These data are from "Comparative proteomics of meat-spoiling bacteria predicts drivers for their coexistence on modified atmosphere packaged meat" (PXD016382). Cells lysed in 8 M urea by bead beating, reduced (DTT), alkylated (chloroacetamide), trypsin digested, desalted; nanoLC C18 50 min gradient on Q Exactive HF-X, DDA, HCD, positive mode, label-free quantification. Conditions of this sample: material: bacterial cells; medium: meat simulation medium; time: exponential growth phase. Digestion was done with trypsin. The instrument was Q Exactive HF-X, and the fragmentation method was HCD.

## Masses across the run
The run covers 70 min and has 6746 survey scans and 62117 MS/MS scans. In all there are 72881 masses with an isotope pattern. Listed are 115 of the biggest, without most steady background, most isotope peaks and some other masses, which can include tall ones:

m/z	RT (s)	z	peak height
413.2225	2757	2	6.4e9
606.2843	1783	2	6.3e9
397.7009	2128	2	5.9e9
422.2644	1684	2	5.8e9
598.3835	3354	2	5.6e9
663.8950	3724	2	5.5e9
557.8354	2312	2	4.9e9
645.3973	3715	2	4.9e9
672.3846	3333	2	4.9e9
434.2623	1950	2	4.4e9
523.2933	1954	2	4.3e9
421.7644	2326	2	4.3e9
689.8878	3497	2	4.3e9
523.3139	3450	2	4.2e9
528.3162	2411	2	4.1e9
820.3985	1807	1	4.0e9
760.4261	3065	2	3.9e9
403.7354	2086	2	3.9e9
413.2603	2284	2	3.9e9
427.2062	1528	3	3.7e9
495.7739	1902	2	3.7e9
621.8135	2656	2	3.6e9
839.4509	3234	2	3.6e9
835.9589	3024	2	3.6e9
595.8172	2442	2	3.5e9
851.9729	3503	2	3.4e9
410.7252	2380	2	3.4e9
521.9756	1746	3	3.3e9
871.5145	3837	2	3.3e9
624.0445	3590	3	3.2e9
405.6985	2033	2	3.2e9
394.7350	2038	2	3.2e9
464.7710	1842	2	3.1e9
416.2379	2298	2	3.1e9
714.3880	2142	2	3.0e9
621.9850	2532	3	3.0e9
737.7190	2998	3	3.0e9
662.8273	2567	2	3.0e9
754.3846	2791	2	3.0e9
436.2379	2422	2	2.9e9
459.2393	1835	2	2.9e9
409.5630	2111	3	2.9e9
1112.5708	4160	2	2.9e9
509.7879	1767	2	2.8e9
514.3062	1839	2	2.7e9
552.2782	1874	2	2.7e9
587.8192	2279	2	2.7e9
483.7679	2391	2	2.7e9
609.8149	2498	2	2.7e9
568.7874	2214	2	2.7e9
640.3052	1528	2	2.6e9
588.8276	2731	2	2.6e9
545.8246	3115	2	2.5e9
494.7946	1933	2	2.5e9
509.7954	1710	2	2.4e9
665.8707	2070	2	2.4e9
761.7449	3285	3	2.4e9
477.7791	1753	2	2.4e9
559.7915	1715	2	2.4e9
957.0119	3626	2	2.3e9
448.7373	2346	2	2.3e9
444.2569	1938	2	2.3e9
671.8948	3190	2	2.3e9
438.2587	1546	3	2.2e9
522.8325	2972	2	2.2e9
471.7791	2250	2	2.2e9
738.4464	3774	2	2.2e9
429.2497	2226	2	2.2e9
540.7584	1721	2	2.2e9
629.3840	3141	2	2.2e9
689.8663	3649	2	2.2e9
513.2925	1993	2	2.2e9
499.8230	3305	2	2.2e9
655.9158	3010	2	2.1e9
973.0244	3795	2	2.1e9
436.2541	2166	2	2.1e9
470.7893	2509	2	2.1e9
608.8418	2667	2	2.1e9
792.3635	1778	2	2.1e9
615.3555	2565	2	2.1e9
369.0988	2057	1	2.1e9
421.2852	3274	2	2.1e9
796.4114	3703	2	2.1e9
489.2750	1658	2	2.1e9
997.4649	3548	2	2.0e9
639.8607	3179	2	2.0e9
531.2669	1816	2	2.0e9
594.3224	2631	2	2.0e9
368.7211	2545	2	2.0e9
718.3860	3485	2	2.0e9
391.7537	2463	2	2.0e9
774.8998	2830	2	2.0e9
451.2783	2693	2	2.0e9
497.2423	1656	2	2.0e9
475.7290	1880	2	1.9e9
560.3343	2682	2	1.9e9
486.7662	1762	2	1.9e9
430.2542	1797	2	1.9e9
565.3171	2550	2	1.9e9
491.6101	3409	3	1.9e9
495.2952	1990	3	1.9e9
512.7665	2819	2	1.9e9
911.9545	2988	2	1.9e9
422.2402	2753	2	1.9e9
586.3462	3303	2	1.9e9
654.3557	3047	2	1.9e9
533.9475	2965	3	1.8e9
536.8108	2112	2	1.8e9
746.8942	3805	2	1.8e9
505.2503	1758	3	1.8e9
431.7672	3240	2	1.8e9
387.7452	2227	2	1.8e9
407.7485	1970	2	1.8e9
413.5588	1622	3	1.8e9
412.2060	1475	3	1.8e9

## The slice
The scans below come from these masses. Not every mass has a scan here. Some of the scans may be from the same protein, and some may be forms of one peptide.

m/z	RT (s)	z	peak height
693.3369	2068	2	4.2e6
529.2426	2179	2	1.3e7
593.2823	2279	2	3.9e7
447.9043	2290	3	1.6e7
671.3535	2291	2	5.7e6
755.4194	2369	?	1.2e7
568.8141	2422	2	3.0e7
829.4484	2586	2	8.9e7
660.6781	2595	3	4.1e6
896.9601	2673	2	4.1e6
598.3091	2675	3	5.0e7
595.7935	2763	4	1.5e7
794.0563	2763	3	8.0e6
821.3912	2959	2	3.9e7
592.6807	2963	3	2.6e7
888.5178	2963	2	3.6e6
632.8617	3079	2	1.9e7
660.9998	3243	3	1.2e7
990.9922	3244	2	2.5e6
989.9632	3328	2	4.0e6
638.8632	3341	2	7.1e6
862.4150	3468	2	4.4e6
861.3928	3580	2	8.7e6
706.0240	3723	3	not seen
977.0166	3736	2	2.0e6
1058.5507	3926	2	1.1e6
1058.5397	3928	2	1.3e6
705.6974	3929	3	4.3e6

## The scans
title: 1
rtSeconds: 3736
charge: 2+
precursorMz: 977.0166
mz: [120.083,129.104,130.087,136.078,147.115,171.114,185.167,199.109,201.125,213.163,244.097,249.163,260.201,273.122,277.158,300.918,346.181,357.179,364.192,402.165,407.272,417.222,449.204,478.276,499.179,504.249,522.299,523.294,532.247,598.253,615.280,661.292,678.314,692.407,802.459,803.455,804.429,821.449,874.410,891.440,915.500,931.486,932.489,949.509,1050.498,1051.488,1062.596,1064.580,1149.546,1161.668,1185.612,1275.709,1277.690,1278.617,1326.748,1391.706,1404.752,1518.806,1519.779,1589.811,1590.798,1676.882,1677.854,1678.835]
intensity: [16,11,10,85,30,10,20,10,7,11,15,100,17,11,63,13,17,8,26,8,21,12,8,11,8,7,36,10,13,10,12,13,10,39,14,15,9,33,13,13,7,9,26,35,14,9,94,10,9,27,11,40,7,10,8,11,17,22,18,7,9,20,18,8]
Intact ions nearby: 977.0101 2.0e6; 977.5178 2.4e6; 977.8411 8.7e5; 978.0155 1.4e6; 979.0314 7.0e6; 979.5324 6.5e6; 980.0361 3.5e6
Labelled peaks: imm F (120.083), y1-H2O (129.104), y1-NH3 (130.087), imm Y (136.078), y1 (147.115), int. GI (171.114), int. VL-CO (185.167), int. LS (201.125), int. VL (213.163), int. NE (244.097), a2 (249.163), y2 (260.201), int. SAN (273.122), b2 (277.158), b3-H2O (346.181), b3 (364.192), int. SANE (402.165), y3 (407.272), b4-H2O (417.222), y4 (522.299), y9-NH3++ (523.294), b5-NH3 (532.247), b6-NH3 (661.292), b6 (678.314), y6 (692.407), y7-NH3 (804.429), y7 (821.449), b8-NH3 (874.410), b8 (891.440), y8-NH3 (932.489), y8 (949.509), y9 (1062.596), y10 (1161.668), y11 (1275.709), y12 (1404.752), y13 (1518.806), y15 (1676.882)
Peptide matches:
* YLSANENVLQEGIDFLK 0.99

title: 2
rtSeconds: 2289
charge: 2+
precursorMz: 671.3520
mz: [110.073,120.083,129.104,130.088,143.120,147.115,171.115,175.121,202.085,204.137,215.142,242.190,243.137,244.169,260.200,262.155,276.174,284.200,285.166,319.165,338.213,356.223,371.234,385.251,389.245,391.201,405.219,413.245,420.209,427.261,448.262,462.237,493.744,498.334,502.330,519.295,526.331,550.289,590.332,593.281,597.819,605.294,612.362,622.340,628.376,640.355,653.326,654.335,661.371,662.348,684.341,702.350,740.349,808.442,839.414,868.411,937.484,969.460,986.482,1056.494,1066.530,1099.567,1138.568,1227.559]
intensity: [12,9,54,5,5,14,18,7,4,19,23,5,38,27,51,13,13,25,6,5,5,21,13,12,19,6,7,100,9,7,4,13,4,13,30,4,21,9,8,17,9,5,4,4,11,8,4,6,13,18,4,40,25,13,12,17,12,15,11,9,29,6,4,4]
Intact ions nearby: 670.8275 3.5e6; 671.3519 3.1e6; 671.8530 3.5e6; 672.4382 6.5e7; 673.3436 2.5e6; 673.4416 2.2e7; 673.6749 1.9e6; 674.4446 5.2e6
Labelled peaks: imm H (110.073), imm F (120.083), y1-H2O (129.104), y1-NH3 (130.088), y1 (147.115), y2 (204.137), a2 (215.142), b2 (243.137), y3 (319.165), b3-H2O (338.213), b3 (356.223), y9++ (493.744), y10++ (550.289), y11-H2O++ (597.819), y6 (605.294), a5 (612.362), b5-H2O (622.340), b5 (640.355), prec-H2O++ (662.348), y7-H2O (684.341), y7 (702.350), y8 (839.414), y9-NH3 (969.460), y9 (986.482), y10 (1099.567), b10 (1138.568)
Peptide matches:
* EILFHPNATDGK 0.99
Likely also present: LGNSTQFMAESR (2+, m/z 670.83): b2 (171.115), y1 (175.121), y2 (262.155), y3 (391.201), y4 (462.237), y5 (593.281), y6 (740.349), y7 (868.411), y9 (1056.494), y11 (1227.559)

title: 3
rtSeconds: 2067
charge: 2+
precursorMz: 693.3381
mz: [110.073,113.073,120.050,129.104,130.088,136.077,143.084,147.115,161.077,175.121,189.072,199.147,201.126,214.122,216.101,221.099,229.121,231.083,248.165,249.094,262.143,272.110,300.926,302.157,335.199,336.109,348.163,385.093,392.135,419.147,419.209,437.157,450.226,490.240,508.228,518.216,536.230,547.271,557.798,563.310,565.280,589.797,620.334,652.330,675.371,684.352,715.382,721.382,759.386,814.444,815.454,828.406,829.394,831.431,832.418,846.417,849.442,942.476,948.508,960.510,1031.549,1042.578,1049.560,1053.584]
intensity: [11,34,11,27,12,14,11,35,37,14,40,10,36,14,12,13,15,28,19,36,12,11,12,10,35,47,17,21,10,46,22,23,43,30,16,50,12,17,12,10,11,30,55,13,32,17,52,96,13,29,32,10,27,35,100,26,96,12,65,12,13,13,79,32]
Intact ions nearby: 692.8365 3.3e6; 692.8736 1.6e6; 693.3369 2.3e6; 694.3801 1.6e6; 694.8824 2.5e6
Labelled peaks: y1-H2O (129.104), y1-NH3 (130.088), y1 (147.115), a2 (161.077), b2 (189.072), int. TV (201.126), int. M[+15.9949]T-CO (221.099), int. ID (229.121), int. M[+15.9949]T-H2O (231.083), y2 (248.165), int. M[+15.9949]T (249.094), b3-CH4SO (272.110), y6-NH3++ (302.157), y3 (335.199), b3 (336.109), int. M[+15.9949]TV (348.163), b4-H2O (419.147), b4 (437.157), y4 (450.226), a5 (508.228), b5-H2O (518.216), b5 (536.230), y5 (563.310), y11-H2O++ (589.797), y6 (620.334), y7 (721.382), y8-H2O (831.431), y8-NH3 (832.418), y8 (849.442), y9 (948.508), y10-H2O (1031.549), y10 (1049.560)
Peptide matches:
* GMM[+15.9949]TVQTGIDSTK selected as M+1 0.99

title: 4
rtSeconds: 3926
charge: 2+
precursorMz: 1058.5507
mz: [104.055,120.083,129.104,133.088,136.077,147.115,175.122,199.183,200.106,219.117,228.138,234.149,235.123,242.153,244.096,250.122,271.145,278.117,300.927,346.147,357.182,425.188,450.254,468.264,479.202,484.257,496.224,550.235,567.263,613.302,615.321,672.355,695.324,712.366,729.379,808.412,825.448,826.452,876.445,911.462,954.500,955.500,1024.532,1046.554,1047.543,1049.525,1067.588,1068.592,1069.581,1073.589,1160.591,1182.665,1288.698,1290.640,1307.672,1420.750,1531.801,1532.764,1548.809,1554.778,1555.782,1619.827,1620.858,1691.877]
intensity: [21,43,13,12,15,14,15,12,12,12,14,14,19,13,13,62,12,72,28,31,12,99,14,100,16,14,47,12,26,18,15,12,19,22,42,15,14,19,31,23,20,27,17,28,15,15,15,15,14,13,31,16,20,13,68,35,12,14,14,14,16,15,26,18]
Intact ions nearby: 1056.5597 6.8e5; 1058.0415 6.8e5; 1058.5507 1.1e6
Labelled peaks: imm F (120.083), y1-H2O (129.104), imm Y (136.077), y1 (147.115), int. AQ (200.106), int. FA (219.117), y2 (234.149), int. PH (235.123), int. QI (242.153), a2 (250.122), int. AAQ (271.145), b2 (278.117), b3 (425.188), y4-H2O (450.254), y4 (468.264), b4-NH3 (479.202), b4 (496.224), b5-NH3 (550.235), b5 (567.263), y6 (672.355), b6 (695.324), y7 (729.379), b7 (808.412), y8 (876.445), y10 (1046.554), prec-NH3++ (1049.525), y11 (1160.591), y12-NH3 (1290.640), y12 (1307.672), y13 (1420.750), y14-NH3 (1531.801), y14 (1548.809), y15 (1619.827)
Peptide matches:
* NYFAAQIFNGLFGGFPHSK selected as M+1 0.90

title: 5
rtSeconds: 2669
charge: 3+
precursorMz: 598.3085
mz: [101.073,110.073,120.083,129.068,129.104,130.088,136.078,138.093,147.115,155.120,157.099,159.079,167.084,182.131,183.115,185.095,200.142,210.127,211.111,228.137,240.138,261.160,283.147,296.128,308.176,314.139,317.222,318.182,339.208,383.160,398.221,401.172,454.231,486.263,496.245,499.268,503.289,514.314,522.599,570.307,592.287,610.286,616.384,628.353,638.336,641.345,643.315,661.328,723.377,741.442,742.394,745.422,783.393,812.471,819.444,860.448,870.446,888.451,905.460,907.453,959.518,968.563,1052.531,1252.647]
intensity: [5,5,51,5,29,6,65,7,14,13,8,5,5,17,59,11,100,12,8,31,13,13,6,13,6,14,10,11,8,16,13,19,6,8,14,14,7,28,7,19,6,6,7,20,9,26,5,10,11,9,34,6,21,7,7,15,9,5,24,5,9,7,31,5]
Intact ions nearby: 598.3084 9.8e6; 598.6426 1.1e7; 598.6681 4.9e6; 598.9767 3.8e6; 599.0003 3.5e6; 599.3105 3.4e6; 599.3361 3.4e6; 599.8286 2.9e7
Labelled peaks: a1 (101.073), imm H (110.073), imm F (120.083), y1-H2O (129.104), y1-NH3 (130.088), imm Y (136.078), y1 (147.115), int. PS-CO (157.099), int. PS-H2O (167.084), int. PS (185.095), a2 (200.142), b2-H2O (210.127), b2-NH3 (211.111), b2 (228.137), y2 (261.160), int. PSE-H2O (296.128), int. PSE (314.139), y3 (398.221), int. PSES (401.172), y4 (499.268), y14+++ (522.599), y5 (570.307), b6-H2O (610.286), y6 (641.345), int. PSESIF (661.328), b7-H2O (723.377), y7 (742.394), y14++ (783.393), b8-H2O (870.446), b8 (888.451), y8 (905.460), y9 (1052.531), y11 (1252.647)
Peptide matches:
* QVPSESIFYTAATHNK 0.99

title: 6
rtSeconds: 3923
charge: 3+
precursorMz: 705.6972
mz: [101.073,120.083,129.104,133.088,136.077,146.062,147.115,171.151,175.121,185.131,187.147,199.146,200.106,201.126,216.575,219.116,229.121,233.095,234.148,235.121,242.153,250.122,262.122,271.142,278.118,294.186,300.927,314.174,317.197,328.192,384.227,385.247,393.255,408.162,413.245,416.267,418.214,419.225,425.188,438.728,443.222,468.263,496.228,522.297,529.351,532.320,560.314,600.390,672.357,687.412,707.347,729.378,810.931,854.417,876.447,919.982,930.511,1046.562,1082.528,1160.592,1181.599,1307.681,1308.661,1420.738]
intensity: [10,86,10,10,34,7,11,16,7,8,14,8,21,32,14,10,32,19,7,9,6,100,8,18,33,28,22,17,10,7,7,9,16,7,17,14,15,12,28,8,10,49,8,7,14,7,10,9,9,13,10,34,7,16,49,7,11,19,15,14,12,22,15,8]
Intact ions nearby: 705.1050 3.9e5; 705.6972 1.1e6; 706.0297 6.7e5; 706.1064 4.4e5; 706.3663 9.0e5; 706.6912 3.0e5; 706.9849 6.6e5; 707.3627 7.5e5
Labelled peaks: imm Q (101.073), imm F (120.083), y1-H2O (129.104), imm Y (136.077), y1 (147.115), int. AQ (200.106), int. FA (219.116), y2 (234.148), int. PH (235.121), int. QI (242.153), a2 (250.122), int. FN (262.122), int. AAQ (271.142), b2 (278.118), int. AAQI (384.227), b3-NH3 (408.162), int. FAAQ (418.214), b3 (425.188), y8++ (438.728), y4 (468.263), b4 (496.228), y6 (672.357), y7 (729.378), y8 (876.447), y10 (1046.562), y11 (1160.592), y12 (1307.681)
Peptide matches:
* NYFAAQIFNGLFGGFPHSK 0.99

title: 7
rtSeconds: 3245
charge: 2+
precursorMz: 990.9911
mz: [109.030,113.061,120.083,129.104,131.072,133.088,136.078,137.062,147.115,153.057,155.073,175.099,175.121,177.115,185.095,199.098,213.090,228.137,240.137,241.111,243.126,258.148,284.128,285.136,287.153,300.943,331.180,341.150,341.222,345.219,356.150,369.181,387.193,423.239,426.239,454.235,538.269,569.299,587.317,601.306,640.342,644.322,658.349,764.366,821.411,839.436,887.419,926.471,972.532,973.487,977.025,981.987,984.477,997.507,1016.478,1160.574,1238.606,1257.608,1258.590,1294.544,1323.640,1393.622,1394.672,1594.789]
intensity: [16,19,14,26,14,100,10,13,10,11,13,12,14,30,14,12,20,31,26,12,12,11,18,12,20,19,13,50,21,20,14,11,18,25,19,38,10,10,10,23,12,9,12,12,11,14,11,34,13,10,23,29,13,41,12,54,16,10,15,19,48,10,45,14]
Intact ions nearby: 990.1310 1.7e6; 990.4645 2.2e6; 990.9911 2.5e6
Labelled peaks: imm F (120.083), imm Y (136.078), y1 (175.121), b2-H2O (240.137), b2 (258.148), b3-H2O (369.181), b3 (387.193), y3 (423.239), y4 (538.269), b5-H2O (569.299), b5 (587.317), b6-H2O (640.342), b6 (658.349), b7 (821.411), y7 (839.436), y8 (926.471), prec-H2O++ (981.987), b8 (984.477), y9 (997.507), y10 (1160.574), y11 (1323.640), y12 (1394.672), y14 (1594.789)
Peptide matches:
* EKESLAYYASSTLDTFR 0.99

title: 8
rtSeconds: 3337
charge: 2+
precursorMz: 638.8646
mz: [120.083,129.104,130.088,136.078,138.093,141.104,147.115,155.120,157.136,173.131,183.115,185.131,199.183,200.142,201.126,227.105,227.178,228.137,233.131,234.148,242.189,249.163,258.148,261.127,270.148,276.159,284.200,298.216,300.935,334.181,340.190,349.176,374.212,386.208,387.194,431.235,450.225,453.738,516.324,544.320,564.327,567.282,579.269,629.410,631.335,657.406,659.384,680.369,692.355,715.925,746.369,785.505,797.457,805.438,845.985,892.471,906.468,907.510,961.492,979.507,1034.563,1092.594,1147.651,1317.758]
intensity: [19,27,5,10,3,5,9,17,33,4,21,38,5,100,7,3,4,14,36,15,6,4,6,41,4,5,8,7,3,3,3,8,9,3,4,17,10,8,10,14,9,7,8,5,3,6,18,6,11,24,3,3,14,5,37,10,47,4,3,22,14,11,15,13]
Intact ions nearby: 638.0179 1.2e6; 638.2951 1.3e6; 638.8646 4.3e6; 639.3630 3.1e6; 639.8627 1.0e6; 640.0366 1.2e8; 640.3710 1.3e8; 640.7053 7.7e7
Labelled peaks: y1-H2O (129.104), y1-NH3 (130.088), y1 (147.115), a2 (157.136), b2 (185.131), y2 (234.148), b3 (298.216), y3 (349.176), y4 (450.225), y5 (579.269), y6 (692.355), y7 (805.438), y8 (892.471), y9-H2O (961.492), y9 (979.507), y10 (1092.594)
Peptide matches:
* ALLSSLLETN[+0.9840]SK 0.99

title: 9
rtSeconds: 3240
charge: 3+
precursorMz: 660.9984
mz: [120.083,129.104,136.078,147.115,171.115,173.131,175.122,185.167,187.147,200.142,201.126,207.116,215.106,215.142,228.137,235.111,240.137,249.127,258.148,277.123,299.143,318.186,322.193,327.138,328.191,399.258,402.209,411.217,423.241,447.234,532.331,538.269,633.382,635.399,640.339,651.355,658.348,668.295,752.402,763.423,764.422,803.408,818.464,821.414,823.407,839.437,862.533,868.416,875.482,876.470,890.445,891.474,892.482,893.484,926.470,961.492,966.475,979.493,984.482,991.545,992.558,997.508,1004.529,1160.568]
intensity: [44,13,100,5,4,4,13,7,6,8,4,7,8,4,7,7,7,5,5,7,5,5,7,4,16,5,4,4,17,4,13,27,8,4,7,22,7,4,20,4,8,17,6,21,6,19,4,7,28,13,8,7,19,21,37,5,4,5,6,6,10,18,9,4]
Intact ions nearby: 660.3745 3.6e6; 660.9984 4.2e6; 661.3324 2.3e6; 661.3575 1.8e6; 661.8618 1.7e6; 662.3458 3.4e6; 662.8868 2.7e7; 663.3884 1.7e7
Same neutral mass as scan 7, at another charge and at about the same time. Recurring here: scan 7's b8, y1, y3, y4, y7, y8, y9 and y10.
Labelled peaks: imm F (120.083), imm Y (136.078), int. SL-CO (173.131), y1 (175.122), int. TL-CO (187.147), int. SL (201.126), int. AY-CO (207.116), int. TL (215.142), int. AY (235.111), b2-H2O (240.137), int. TF (249.127), b2 (258.148), int. YY-CO (299.143), y2 (322.193), int. YY (327.138), b7-H2O++ (402.209), y7-H2O++ (411.217), y3 (423.241), y4 (538.269), b6-H2O (640.339), y5 (651.355), b6 (658.348), y6 (752.402), b7-H2O (803.408), b7 (821.414), y7 (839.437), y8 (926.470), b8-H2O (966.475), y9-H2O (979.493), b8 (984.482), y9 (997.508), y10 (1160.568)
Peptide matches:
* EKESLAYYASSTLDTFR 0.99
Likely also present: LGFEGGQTPLFR (2+, m/z 661.36): b2 (171.115), b3 (318.186), y4 (532.331), y5 (633.382), y7 (818.464), y8 (875.482), y9 (1004.529)

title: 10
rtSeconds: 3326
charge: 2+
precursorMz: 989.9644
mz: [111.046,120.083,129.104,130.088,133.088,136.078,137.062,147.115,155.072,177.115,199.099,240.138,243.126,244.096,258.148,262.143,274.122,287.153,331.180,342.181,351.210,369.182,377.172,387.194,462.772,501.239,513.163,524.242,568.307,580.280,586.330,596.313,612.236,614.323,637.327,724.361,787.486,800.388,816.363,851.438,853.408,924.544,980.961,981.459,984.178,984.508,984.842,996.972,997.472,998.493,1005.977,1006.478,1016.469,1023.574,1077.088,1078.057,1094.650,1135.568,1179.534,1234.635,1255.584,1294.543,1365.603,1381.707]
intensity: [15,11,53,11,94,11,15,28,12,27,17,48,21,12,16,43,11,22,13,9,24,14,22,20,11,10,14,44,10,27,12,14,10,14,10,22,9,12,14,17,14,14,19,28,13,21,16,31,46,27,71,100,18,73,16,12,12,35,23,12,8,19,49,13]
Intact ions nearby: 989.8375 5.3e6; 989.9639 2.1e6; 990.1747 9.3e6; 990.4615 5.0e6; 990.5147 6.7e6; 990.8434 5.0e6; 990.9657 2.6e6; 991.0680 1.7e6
Labelled peaks: imm F (120.083), y1-H2O (129.104), y1-NH3 (130.088), imm Y (136.078), y1 (147.115), b2-H2O (240.138), b2 (258.148), y2 (262.143), b3-H2O (369.182), y3 (377.172), b3 (387.194), b4 (501.239), y4 (524.242), a5 (586.330), b5-H2O (596.313), b5 (614.323), y5 (637.327), y6 (724.361), b7 (800.388), y7 (853.408), prec-H2O++ (980.961), prec-NH3++ (981.459), y8 (1016.469), y9 (1179.534), y11 (1365.603)
Peptide matches:
* EKENIADYYESIFDDK 0.99

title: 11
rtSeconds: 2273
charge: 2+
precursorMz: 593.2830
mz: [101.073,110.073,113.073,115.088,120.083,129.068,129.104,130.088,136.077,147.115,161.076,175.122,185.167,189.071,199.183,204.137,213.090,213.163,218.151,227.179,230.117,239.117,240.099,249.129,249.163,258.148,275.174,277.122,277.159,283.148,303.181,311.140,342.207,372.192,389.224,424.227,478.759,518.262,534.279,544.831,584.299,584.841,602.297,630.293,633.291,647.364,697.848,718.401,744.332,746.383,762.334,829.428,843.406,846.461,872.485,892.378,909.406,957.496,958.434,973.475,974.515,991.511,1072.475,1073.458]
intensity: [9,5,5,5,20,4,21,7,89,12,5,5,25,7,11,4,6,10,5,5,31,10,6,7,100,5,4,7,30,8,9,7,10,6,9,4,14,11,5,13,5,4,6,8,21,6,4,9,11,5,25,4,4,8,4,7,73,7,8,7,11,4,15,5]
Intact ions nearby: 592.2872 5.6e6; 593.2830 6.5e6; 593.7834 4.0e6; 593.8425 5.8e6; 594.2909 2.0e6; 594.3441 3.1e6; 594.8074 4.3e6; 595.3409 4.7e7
Labelled peaks: imm Q (101.073), imm F (120.083), y1-H2O (129.104), y1-NH3 (130.088), imm Y (136.077), y1 (147.115), a2 (249.163), y2-NH3 (258.148), y2 (275.174), int. FE (277.122), b2 (277.159), int. YF-CO (283.148), int. YF (311.140), y3-NH3 (372.192), b3 (424.227), y4 (518.262), y5 (633.291), y6 (762.334), y7-NH3 (892.378), y7 (909.406), y8 (1072.475)
Peptide matches:
* LYFEDENQK 0.99
Likely also present: IVQQALQQMK (2+, m/z 593.84): b2 (213.163), y4 (534.279), y5 (647.364), y6 (718.401), y7 (846.461), y8 (974.515)

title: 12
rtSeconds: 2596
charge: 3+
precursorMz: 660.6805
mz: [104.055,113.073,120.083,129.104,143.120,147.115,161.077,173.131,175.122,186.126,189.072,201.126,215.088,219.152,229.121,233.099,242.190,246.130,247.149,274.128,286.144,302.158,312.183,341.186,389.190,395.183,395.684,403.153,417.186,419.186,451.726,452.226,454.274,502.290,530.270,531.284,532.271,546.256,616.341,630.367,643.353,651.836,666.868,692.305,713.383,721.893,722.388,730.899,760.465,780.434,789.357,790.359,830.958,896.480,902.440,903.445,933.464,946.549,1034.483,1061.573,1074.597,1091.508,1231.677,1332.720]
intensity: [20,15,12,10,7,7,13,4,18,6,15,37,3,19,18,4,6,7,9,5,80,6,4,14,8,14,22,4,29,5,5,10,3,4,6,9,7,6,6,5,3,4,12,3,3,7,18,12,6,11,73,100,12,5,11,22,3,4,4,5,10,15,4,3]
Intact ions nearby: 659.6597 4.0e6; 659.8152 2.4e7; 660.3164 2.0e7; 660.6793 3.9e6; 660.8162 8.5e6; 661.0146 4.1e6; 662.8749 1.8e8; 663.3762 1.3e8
Labelled peaks: imm M (104.055), a2 (161.077), y1 (175.122), b2 (189.072), b4-H2O (403.153), y9++ (531.284), y11++ (616.341), y5 (630.367), y12++ (666.868), y13-H2O++ (721.893), y13-NH3++ (722.388), y13++ (730.899), y14++ (780.434), y15++ (830.958), y16++ (896.480), b17++ (903.445), y8 (946.549), b10 (1034.483), y9 (1061.573), y11 (1231.677), y12 (1332.720)
Peptide matches:
* GMMTVQTGIDSTKVEQVR 0.99
Likely also present: DLGMLPC[+57.0215]GYHR (2+, m/z 659.81): b2 (229.121), b3 (286.144), y2 (312.183), b4 (417.186), b5 (530.270), y4 (532.271), y5 (692.305), y6 (789.357), y7 (902.440)

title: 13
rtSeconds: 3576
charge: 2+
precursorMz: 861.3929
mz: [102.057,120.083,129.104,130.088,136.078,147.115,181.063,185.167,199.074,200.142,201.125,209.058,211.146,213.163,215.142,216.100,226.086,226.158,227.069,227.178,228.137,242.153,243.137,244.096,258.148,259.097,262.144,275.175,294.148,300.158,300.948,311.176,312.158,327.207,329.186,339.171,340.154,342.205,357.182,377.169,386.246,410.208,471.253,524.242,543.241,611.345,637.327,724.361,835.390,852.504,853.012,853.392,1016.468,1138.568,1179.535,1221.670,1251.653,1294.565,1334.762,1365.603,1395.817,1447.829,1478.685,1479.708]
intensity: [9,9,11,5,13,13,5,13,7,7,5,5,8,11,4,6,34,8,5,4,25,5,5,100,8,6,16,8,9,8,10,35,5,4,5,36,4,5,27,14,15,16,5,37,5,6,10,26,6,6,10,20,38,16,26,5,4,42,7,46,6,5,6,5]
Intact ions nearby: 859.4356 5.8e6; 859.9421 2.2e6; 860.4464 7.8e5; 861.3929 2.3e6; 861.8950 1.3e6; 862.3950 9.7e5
Compared with scan 10, the neutral mass is about 257.14 Da lighter. Shared peaks include that scan's y2, y3, y4, y5, y6, y8, y9 and y11. Moved by the same mass: that scan's b4 to 244.096 (b2 here), b5 to 357.182 (b3 here).
Labelled peaks: a1 (102.057), imm F (120.083), y1-H2O (129.104), y1-NH3 (130.088), imm Y (136.078), y1 (147.115), int. NI-CO (200.142), int. SI (201.125), a2 (216.100), b2-H2O (226.086), b2-NH3 (227.069), int. NI (228.137), b2 (244.096), y2 (262.144), int. IAD (300.158), a3 (329.186), b3-H2O (339.171), b3-NH3 (340.154), b3 (357.182), y3 (377.169), b4-H2O (410.208), y4 (524.242), y5 (637.327), y6 (724.361), y7-H2O (835.390), y8 (1016.468), y9 (1179.535), y10 (1294.565), y11 (1365.603), y12 (1478.685)
Peptide matches:
* ENIADYYESIFDDK 0.99
Likely also present: LVEEIGDFDTMIIAR (2+, m/z 861.46): b2 (213.163), b3 (342.205), b4 (471.253), y10 (1138.568), y11 (1251.653)

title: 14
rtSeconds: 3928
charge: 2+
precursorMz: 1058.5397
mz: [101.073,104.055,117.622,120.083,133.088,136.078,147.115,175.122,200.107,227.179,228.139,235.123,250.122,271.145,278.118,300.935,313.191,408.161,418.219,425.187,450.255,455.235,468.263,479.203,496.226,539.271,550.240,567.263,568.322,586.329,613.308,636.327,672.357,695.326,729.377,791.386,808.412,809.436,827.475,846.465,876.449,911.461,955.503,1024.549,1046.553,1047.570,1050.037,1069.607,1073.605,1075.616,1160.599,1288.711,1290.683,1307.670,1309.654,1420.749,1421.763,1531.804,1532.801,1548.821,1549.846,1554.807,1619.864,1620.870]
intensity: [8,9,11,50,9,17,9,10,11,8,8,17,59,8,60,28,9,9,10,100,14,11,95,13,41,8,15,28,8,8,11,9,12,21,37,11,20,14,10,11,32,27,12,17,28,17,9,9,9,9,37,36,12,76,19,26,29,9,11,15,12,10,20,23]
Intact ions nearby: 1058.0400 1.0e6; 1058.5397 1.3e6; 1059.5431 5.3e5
Labelled peaks: imm Q (101.073), imm F (120.083), imm Y (136.078), y1 (147.115), int. AQ (200.107), int. PH (235.123), a2 (250.122), int. AAQ (271.145), b2 (278.118), int. AQI (313.191), b3-NH3 (408.161), b3 (425.187), y4-H2O (450.255), y4 (468.263), b4-NH3 (479.203), b4 (496.226), a5 (539.271), b5-NH3 (550.240), b5 (567.263), y6 (672.357), b6 (695.326), y7 (729.377), b7-NH3 (791.386), b7 (808.412), y8 (876.449), y10 (1046.553), y11 (1160.599), y12 (1307.670), y13 (1420.749), y13 isotope (1421.763), y14-NH3 (1531.804), y14-NH3 isotope (1532.801), y14 (1548.821), y15 (1619.864), y15 isotope (1620.870)
Peptide matches:
* NYFAAQIFNGLFGGFPHSK selected as M+1 0.99

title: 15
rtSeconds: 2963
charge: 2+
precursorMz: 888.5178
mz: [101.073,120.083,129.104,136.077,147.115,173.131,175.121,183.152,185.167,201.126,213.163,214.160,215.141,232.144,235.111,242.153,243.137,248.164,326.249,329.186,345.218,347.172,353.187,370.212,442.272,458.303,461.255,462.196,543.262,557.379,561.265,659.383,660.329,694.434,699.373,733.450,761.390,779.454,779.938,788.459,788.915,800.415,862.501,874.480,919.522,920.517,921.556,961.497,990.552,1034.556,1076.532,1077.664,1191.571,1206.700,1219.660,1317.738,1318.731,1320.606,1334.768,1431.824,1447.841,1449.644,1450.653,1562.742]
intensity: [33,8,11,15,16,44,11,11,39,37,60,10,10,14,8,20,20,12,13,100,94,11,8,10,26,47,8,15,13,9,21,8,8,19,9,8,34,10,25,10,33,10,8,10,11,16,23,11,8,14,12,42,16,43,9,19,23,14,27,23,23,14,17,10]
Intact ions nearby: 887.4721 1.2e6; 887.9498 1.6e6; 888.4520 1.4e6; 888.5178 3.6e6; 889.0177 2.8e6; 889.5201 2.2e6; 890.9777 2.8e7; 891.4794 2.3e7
Labelled peaks: imm Q (101.073), y1-H2O (129.104), y1 (147.115), a2 (173.131), int. VL-CO (185.167), b2 (201.126), int. VL (213.163), int. IQ-CO (214.160), int. IQ (242.153), y2 (248.164), b3 (329.186), y3 (345.218), int. QLQ (370.212), b4 (442.272), y4 (458.303), y5 (557.379), y6 (694.434), b6 (699.373), y14-H2O++ (779.454), y14-NH3++ (779.938), y14++ (788.459), y8 (921.556), y10 (1077.664), y11 (1206.700), b11 (1219.660), y12-NH3 (1317.738), b12 (1318.731), y12 (1334.768), b13 (1431.824), y13 (1447.841)
Peptide matches:
* SIQLQEGVNIHVLPTK 0.99

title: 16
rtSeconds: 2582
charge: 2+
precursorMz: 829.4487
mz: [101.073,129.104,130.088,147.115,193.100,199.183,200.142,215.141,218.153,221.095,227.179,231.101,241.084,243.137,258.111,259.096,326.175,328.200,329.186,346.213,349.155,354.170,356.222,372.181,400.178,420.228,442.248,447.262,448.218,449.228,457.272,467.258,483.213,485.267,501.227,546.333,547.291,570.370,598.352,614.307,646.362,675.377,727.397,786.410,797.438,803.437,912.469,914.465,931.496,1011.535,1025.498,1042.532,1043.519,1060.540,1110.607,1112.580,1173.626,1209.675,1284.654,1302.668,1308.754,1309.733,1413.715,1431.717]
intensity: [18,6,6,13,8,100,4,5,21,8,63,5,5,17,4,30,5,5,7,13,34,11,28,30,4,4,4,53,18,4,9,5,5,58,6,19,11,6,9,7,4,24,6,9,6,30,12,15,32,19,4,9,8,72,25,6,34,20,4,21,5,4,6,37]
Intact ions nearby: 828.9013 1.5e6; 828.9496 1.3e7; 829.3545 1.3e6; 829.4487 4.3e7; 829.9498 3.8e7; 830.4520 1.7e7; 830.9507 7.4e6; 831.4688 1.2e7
Labelled peaks: imm Q (101.073), y1-H2O (129.104), y1-NH3 (130.088), y1 (147.115), a2 (199.183), y2-H2O (200.142), int. IE-CO (215.141), y2 (218.153), b2 (227.179), int. EE-CO (231.101), int. EE-H2O (241.084), int. IE (243.137), int. EQ (258.111), int. EE (259.096), y3-H2O (328.200), y3-NH3 (329.186), y3 (346.213), int. IEE-H2O (354.170), b3 (356.222), int. IEE (372.181), y4 (447.262), a4 (457.272), b4-H2O (467.258), b4 (485.267), int. EEIE (501.227), y5 (546.333), b5 (598.352), y6 (675.377), b6 (727.397), y7-NH3 (786.410), y7 (803.437), y8-NH3 (914.465), y8 (931.496), y9-H2O (1042.532), y9-NH3 (1043.519), y9 (1060.540), y10 (1173.626), y11-H2O (1284.654), y11 (1302.668), y12-H2O (1413.715), y12 (1431.717)
Peptide matches:
* LIEEIEQQEVTQAK 0.99
Likely also present: GYQVVVVDNLQTGHK (2+, m/z 828.95): b2 (221.095), b3 (349.155), y4 (442.248), b5 (547.291), b6 (646.362), y7 (797.438), y8 (912.469), y9 (1011.535), y10 (1110.607), y11 (1209.675)

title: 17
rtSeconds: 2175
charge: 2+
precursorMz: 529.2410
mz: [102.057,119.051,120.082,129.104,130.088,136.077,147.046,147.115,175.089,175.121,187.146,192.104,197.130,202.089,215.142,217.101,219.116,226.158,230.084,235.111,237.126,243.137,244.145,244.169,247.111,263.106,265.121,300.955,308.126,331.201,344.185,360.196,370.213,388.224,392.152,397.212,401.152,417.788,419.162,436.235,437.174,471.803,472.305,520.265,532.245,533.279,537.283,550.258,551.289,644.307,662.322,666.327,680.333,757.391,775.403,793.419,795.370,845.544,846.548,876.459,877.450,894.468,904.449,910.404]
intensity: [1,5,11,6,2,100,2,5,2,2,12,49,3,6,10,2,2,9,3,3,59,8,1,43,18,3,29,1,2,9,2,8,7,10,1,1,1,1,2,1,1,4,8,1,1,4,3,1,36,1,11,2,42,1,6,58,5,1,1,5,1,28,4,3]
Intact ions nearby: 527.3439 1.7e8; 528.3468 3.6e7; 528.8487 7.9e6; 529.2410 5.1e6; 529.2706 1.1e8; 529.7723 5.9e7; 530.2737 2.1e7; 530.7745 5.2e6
Labelled peaks: imm E (102.057), imm F (120.082), y1 (175.121), a2 (235.111), b2 (263.106), b3 (392.152), y3 (436.235), y4 (537.283), y5 (666.327), y6 (795.370), y7 (910.404)
Peptide matches:
* FDEETFNR 0.90
Likely also present: YTIEYGSPK (2+, m/z 529.27): y1 (147.115), y2 (244.169), b2 (265.121), y3 (331.201), y4 (388.224), y5 (551.289), y6 (680.333), y7 (793.419), y8 (894.468)

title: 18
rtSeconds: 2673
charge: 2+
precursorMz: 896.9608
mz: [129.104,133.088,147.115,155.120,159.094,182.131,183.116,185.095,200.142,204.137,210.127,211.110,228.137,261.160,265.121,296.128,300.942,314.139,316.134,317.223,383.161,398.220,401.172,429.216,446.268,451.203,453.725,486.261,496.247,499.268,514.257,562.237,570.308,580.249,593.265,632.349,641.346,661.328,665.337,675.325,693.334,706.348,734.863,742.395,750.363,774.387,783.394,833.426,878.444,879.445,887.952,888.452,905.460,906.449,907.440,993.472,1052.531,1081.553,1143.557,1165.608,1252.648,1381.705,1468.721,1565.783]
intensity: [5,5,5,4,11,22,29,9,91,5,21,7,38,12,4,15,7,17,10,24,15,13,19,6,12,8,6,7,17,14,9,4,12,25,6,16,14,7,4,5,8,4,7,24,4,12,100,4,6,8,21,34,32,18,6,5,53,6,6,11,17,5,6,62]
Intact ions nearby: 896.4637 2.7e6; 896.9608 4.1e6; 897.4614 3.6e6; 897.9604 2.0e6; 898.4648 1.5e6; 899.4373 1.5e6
The same neutral mass as scan 5, at another charge and at about the same time. Shared peaks include scan 5's y4, y5, y6, y7, y8, y9, y11 and y14++.
Labelled peaks: y1-H2O (129.104), y1 (147.115), int. PS (185.095), a2 (200.142), b2-H2O (210.127), b2-NH3 (211.110), b2 (228.137), y2 (261.160), int. YT (265.121), int. PSE-H2O (296.128), int. PSE (314.139), y3 (398.220), int. PSES (401.172), y4 (499.268), int. PSESI (514.257), y5 (570.308), y6 (641.346), int. PSESIF (661.328), y13++ (734.863), y7 (742.395), y14-H2O++ (774.387), y14++ (783.394), prec-H2O++ (887.952), b8 (888.452), y8 (905.460), y9 (1052.531), y10 (1165.608), y11 (1252.648), y12 (1381.705), y13 (1468.721), y14 (1565.783)
Peptide matches:
* QVPSESIFYTAATHNK 0.99

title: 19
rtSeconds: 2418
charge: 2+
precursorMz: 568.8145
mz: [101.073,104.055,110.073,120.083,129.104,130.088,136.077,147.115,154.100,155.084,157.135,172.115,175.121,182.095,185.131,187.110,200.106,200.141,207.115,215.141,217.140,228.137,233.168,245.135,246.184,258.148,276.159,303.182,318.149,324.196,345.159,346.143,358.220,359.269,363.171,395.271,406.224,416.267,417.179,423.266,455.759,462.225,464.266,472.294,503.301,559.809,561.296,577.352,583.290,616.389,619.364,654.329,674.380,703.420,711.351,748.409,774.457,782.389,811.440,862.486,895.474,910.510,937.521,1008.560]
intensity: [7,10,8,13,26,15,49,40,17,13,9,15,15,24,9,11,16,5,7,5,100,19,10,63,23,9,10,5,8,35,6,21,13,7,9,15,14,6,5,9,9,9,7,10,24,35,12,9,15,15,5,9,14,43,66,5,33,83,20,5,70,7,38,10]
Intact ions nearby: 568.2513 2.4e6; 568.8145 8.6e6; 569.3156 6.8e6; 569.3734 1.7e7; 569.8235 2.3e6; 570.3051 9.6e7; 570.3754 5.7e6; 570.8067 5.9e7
Labelled peaks: a1 (101.073), imm Y (136.077), y1 (175.121), b2-H2O (182.095), b2 (200.106), y2 (303.182), b3-H2O (345.159), b3-NH3 (346.143), b3 (363.171), y3 (416.267), b4-NH3 (417.179), y4 (503.301), prec-H2O++ (559.809), y5 (616.389), y6 (703.420), y7 (774.457), y8 (937.521), y9 (1008.560)
Peptide matches:
* QAYASLSLQR 0.99

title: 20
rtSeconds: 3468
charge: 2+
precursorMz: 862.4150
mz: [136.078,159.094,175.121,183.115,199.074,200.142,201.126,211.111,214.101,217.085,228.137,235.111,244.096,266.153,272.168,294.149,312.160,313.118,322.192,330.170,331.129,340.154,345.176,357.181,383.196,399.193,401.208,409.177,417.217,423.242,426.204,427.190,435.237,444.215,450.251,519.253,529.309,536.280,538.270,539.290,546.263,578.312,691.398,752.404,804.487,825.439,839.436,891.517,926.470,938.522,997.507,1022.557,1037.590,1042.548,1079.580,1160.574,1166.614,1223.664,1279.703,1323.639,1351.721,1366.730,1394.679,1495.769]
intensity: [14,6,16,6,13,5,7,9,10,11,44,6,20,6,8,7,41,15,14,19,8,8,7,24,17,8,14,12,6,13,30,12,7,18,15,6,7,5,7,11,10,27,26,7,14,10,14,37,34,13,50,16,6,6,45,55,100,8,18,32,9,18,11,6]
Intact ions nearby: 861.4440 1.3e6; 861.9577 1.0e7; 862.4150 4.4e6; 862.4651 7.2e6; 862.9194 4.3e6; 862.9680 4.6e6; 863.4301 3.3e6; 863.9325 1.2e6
Relative to scan 7, this peptide measures about 257.15 Da lighter. The peaks in common include scan 7's y3, y4, y7, y8, y9, y10, y11 and y12. Moved by the same mass: that scan's b5 to 330.170 (b3 here).
Labelled peaks: imm Y (136.078), y1 (175.121), b2-H2O (199.074), b2 (217.085), b3-H2O (312.160), y2 (322.192), b3 (330.170), b4-H2O (383.196), b4 (401.208), int. YASS (409.177), y3 (423.242), y4 (538.270), b5-H2O (546.263), y6 (752.404), y7 (839.436), y8 (926.470), y9 (997.507), y10 (1160.574), y11 (1323.639), y12 (1394.679)
Peptide matches:
* ESLAYYASSTLDTFR 0.90

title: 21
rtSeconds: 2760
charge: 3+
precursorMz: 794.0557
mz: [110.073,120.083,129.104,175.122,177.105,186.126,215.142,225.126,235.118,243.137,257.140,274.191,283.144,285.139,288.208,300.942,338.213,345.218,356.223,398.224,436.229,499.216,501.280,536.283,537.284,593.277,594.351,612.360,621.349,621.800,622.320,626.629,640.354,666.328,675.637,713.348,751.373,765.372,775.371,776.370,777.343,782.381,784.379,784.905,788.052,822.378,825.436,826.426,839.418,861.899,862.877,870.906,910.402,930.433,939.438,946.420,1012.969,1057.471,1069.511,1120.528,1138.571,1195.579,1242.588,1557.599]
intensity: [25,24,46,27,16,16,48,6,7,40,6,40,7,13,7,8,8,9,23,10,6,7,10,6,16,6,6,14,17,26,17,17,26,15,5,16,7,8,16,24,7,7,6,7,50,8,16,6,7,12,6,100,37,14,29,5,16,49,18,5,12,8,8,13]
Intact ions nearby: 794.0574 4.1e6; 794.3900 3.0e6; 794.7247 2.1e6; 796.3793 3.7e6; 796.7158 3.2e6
Relative to scan 2, this peptide measures about 1038.46 Da heavier. Shared peaks include that scan's b2, b3, b5 and b10. Shifted by that mass, divided by the ion's charge: that scan's y2 to 1242.588 (y10 here), y9++ to 1012.969 (y17++ here), y10++ to 1069.511 (y18++ here).
Labelled peaks: imm H (110.073), imm F (120.083), y1 (175.122), int. GK (186.126), a2 (215.142), b2-H2O (225.126), b2 (243.137), int. PNA (283.144), int. FH (285.139), b3-H2O (338.213), b3 (356.223), int. LFH (398.224), y3 (436.229), y4 (537.284), a5 (612.360), y10++ (621.800), b5 (640.354), y5 (666.328), y18+++ (713.348), prec-H2O+++ (788.052), y14++ (822.378), y15-H2O++ (861.899), y15++ (870.906), y7 (910.402), y16-H2O++ (930.433), y16++ (939.438), y17++ (1012.969), y8 (1057.471), y18++ (1069.511), b10 (1138.571), b11 (1195.579), y10 (1242.588)
Peptide matches:
* EILFHPNATDGKFDEETFNR 0.99

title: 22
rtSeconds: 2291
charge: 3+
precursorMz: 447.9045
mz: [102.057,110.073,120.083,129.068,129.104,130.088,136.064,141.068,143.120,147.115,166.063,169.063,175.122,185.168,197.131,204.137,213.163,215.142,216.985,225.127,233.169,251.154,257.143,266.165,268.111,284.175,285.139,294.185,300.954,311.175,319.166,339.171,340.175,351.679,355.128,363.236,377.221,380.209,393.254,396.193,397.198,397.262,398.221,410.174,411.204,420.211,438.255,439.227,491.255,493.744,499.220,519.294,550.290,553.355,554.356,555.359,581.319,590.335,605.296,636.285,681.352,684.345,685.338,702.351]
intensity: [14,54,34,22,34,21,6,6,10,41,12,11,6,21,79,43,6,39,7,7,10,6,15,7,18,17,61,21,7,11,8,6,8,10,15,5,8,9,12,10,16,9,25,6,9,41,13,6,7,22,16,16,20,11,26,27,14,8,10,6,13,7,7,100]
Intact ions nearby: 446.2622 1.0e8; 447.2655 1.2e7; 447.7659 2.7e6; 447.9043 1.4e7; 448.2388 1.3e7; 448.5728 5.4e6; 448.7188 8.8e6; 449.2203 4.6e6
Same neutral mass as scan 2, in a different charge state and at about the same time. Recurring here: scan 2's y1, y2, y3, y6, y7, y9++ and y10++.
Labelled peaks: a1 (102.057), imm H (110.073), imm F (120.083), y1-H2O (129.104), y1-NH3 (130.088), y1 (147.115), y2 (204.137), a2 (215.142), b2-H2O (225.127), int. FH-CO (257.143), int. FH (285.139), y3 (319.166), y7++ (351.679), y8-H2O++ (411.204), y4 (420.211), y5 (491.255), y9++ (493.744), int. PNATD (499.220), y10++ (550.290), y6 (605.296), y7-H2O (684.345), y7 (702.351)
Peptide matches:
* EILFHPNATDGK 0.99

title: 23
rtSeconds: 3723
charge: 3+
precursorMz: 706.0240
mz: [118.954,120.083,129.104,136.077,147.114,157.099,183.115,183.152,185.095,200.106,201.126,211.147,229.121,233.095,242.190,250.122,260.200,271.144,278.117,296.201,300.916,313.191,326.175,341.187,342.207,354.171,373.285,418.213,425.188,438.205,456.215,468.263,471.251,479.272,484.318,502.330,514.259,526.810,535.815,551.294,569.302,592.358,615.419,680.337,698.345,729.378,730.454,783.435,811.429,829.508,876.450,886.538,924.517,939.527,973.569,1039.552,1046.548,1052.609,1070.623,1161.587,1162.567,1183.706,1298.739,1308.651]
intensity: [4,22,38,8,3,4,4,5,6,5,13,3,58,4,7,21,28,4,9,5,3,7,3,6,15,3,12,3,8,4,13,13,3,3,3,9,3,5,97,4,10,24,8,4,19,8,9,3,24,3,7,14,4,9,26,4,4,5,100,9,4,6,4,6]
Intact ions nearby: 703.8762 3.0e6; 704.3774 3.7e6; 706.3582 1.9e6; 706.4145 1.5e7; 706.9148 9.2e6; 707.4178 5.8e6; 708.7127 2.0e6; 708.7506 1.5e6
Against scan 6, this peptide measures about 0.98 Da heavier. Recurring here: that scan's b2, b3, y1, y4, y7, y8 and y10. Moved by the same mass: that scan's y11 to 1161.587, y12 to 1308.651.
Labelled peaks: imm F (120.083), y1-H2O (129.104), imm Y (136.077), y1 (147.114), a2 (250.122), b2 (278.117), b3 (425.188), y4 (468.263), y7 (729.378), y8 (876.450), y10 (1046.548), y11 (1161.587), y12 (1308.651)
Peptide matches:
* NYFAAQIFN[+0.9840]GLFGGFPHSK 0.95

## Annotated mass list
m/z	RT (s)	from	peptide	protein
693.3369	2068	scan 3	GMM[+15.9949]TVQTGIDSTK selected as M+1	Insulinase family protein (A0A5F0MDD5)
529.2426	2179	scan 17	FDEETFNR	Insulinase family protein (A0A5F0MDD5)
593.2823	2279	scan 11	LYFEDENQK	Insulinase family protein (A0A5F0MDD5)
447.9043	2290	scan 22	EILFHPNATDGK	Insulinase family protein (A0A5F0MDD5)
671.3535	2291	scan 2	EILFHPNATDGK	Insulinase family protein (A0A5F0MDD5)
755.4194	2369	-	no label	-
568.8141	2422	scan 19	QAYASLSLQR	Insulinase family protein (A0A5F0MDD5)
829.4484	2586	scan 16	LIEEIEQQEVTQAK	Insulinase family protein (A0A5F0MDD5)
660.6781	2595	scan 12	GMMTVQTGIDSTKVEQVR	Insulinase family protein (A0A5F0MDD5)
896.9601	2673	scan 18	QVPSESIFYTAATHNK	Insulinase family protein (A0A5F0MDD5)
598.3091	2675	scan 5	QVPSESIFYTAATHNK	Insulinase family protein (A0A5F0MDD5)
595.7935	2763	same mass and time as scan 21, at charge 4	EILFHPNATDGKFDEETFNR	Insulinase family protein (A0A5F0MDD5)
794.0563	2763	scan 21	EILFHPNATDGKFDEETFNR	Insulinase family protein (A0A5F0MDD5)
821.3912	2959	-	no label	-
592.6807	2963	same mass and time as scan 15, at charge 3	SIQLQEGVNIHVLPTK	Insulinase family protein (A0A5F0MDD5)
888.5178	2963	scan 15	SIQLQEGVNIHVLPTK	Insulinase family protein (A0A5F0MDD5)
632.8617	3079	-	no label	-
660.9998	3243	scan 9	EKESLAYYASSTLDTFR	Insulinase family protein (A0A5F0MDD5)
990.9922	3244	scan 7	EKESLAYYASSTLDTFR	Insulinase family protein (A0A5F0MDD5)
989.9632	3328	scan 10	EKENIADYYESIFDDK	Insulinase family protein (A0A5F0MDD5)
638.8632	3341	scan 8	ALLSSLLETN[+0.9840]SK	Insulinase family protein (A0A5F0MDD5)
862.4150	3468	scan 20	ESLAYYASSTLDTFR	Insulinase family protein (A0A5F0MDD5)
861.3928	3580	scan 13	ENIADYYESIFDDK	Insulinase family protein (A0A5F0MDD5)
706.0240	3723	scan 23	NYFAAQIFN[+0.9840]GLFGGFPHSK	Insulinase family protein (A0A5F0MDD5)
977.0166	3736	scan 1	YLSANENVLQEGIDFLK	Insulinase family protein (A0A5F0MDD5)
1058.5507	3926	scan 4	NYFAAQIFNGLFGGFPHSK selected as M+1	Insulinase family protein (A0A5F0MDD5)
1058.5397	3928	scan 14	NYFAAQIFNGLFGGFPHSK selected as M+1	Insulinase family protein (A0A5F0MDD5)
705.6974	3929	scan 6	NYFAAQIFNGLFGGFPHSK	Insulinase family protein (A0A5F0MDD5)

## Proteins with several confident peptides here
- Scans 1, 2, 3, 4, 5, 6, 7, 8, 9, 10, 11, 12, 13, 14, 15, 16, 17, 18, 19, 20, 21, 22 and 23: 17 peptides of Insulinase family protein (CKN69_12495, A0A5F0MDD5). These scans cover residues 2-17, 41-52, 96-167, 224-253, 268-286 and 293-327 of its 420 residues.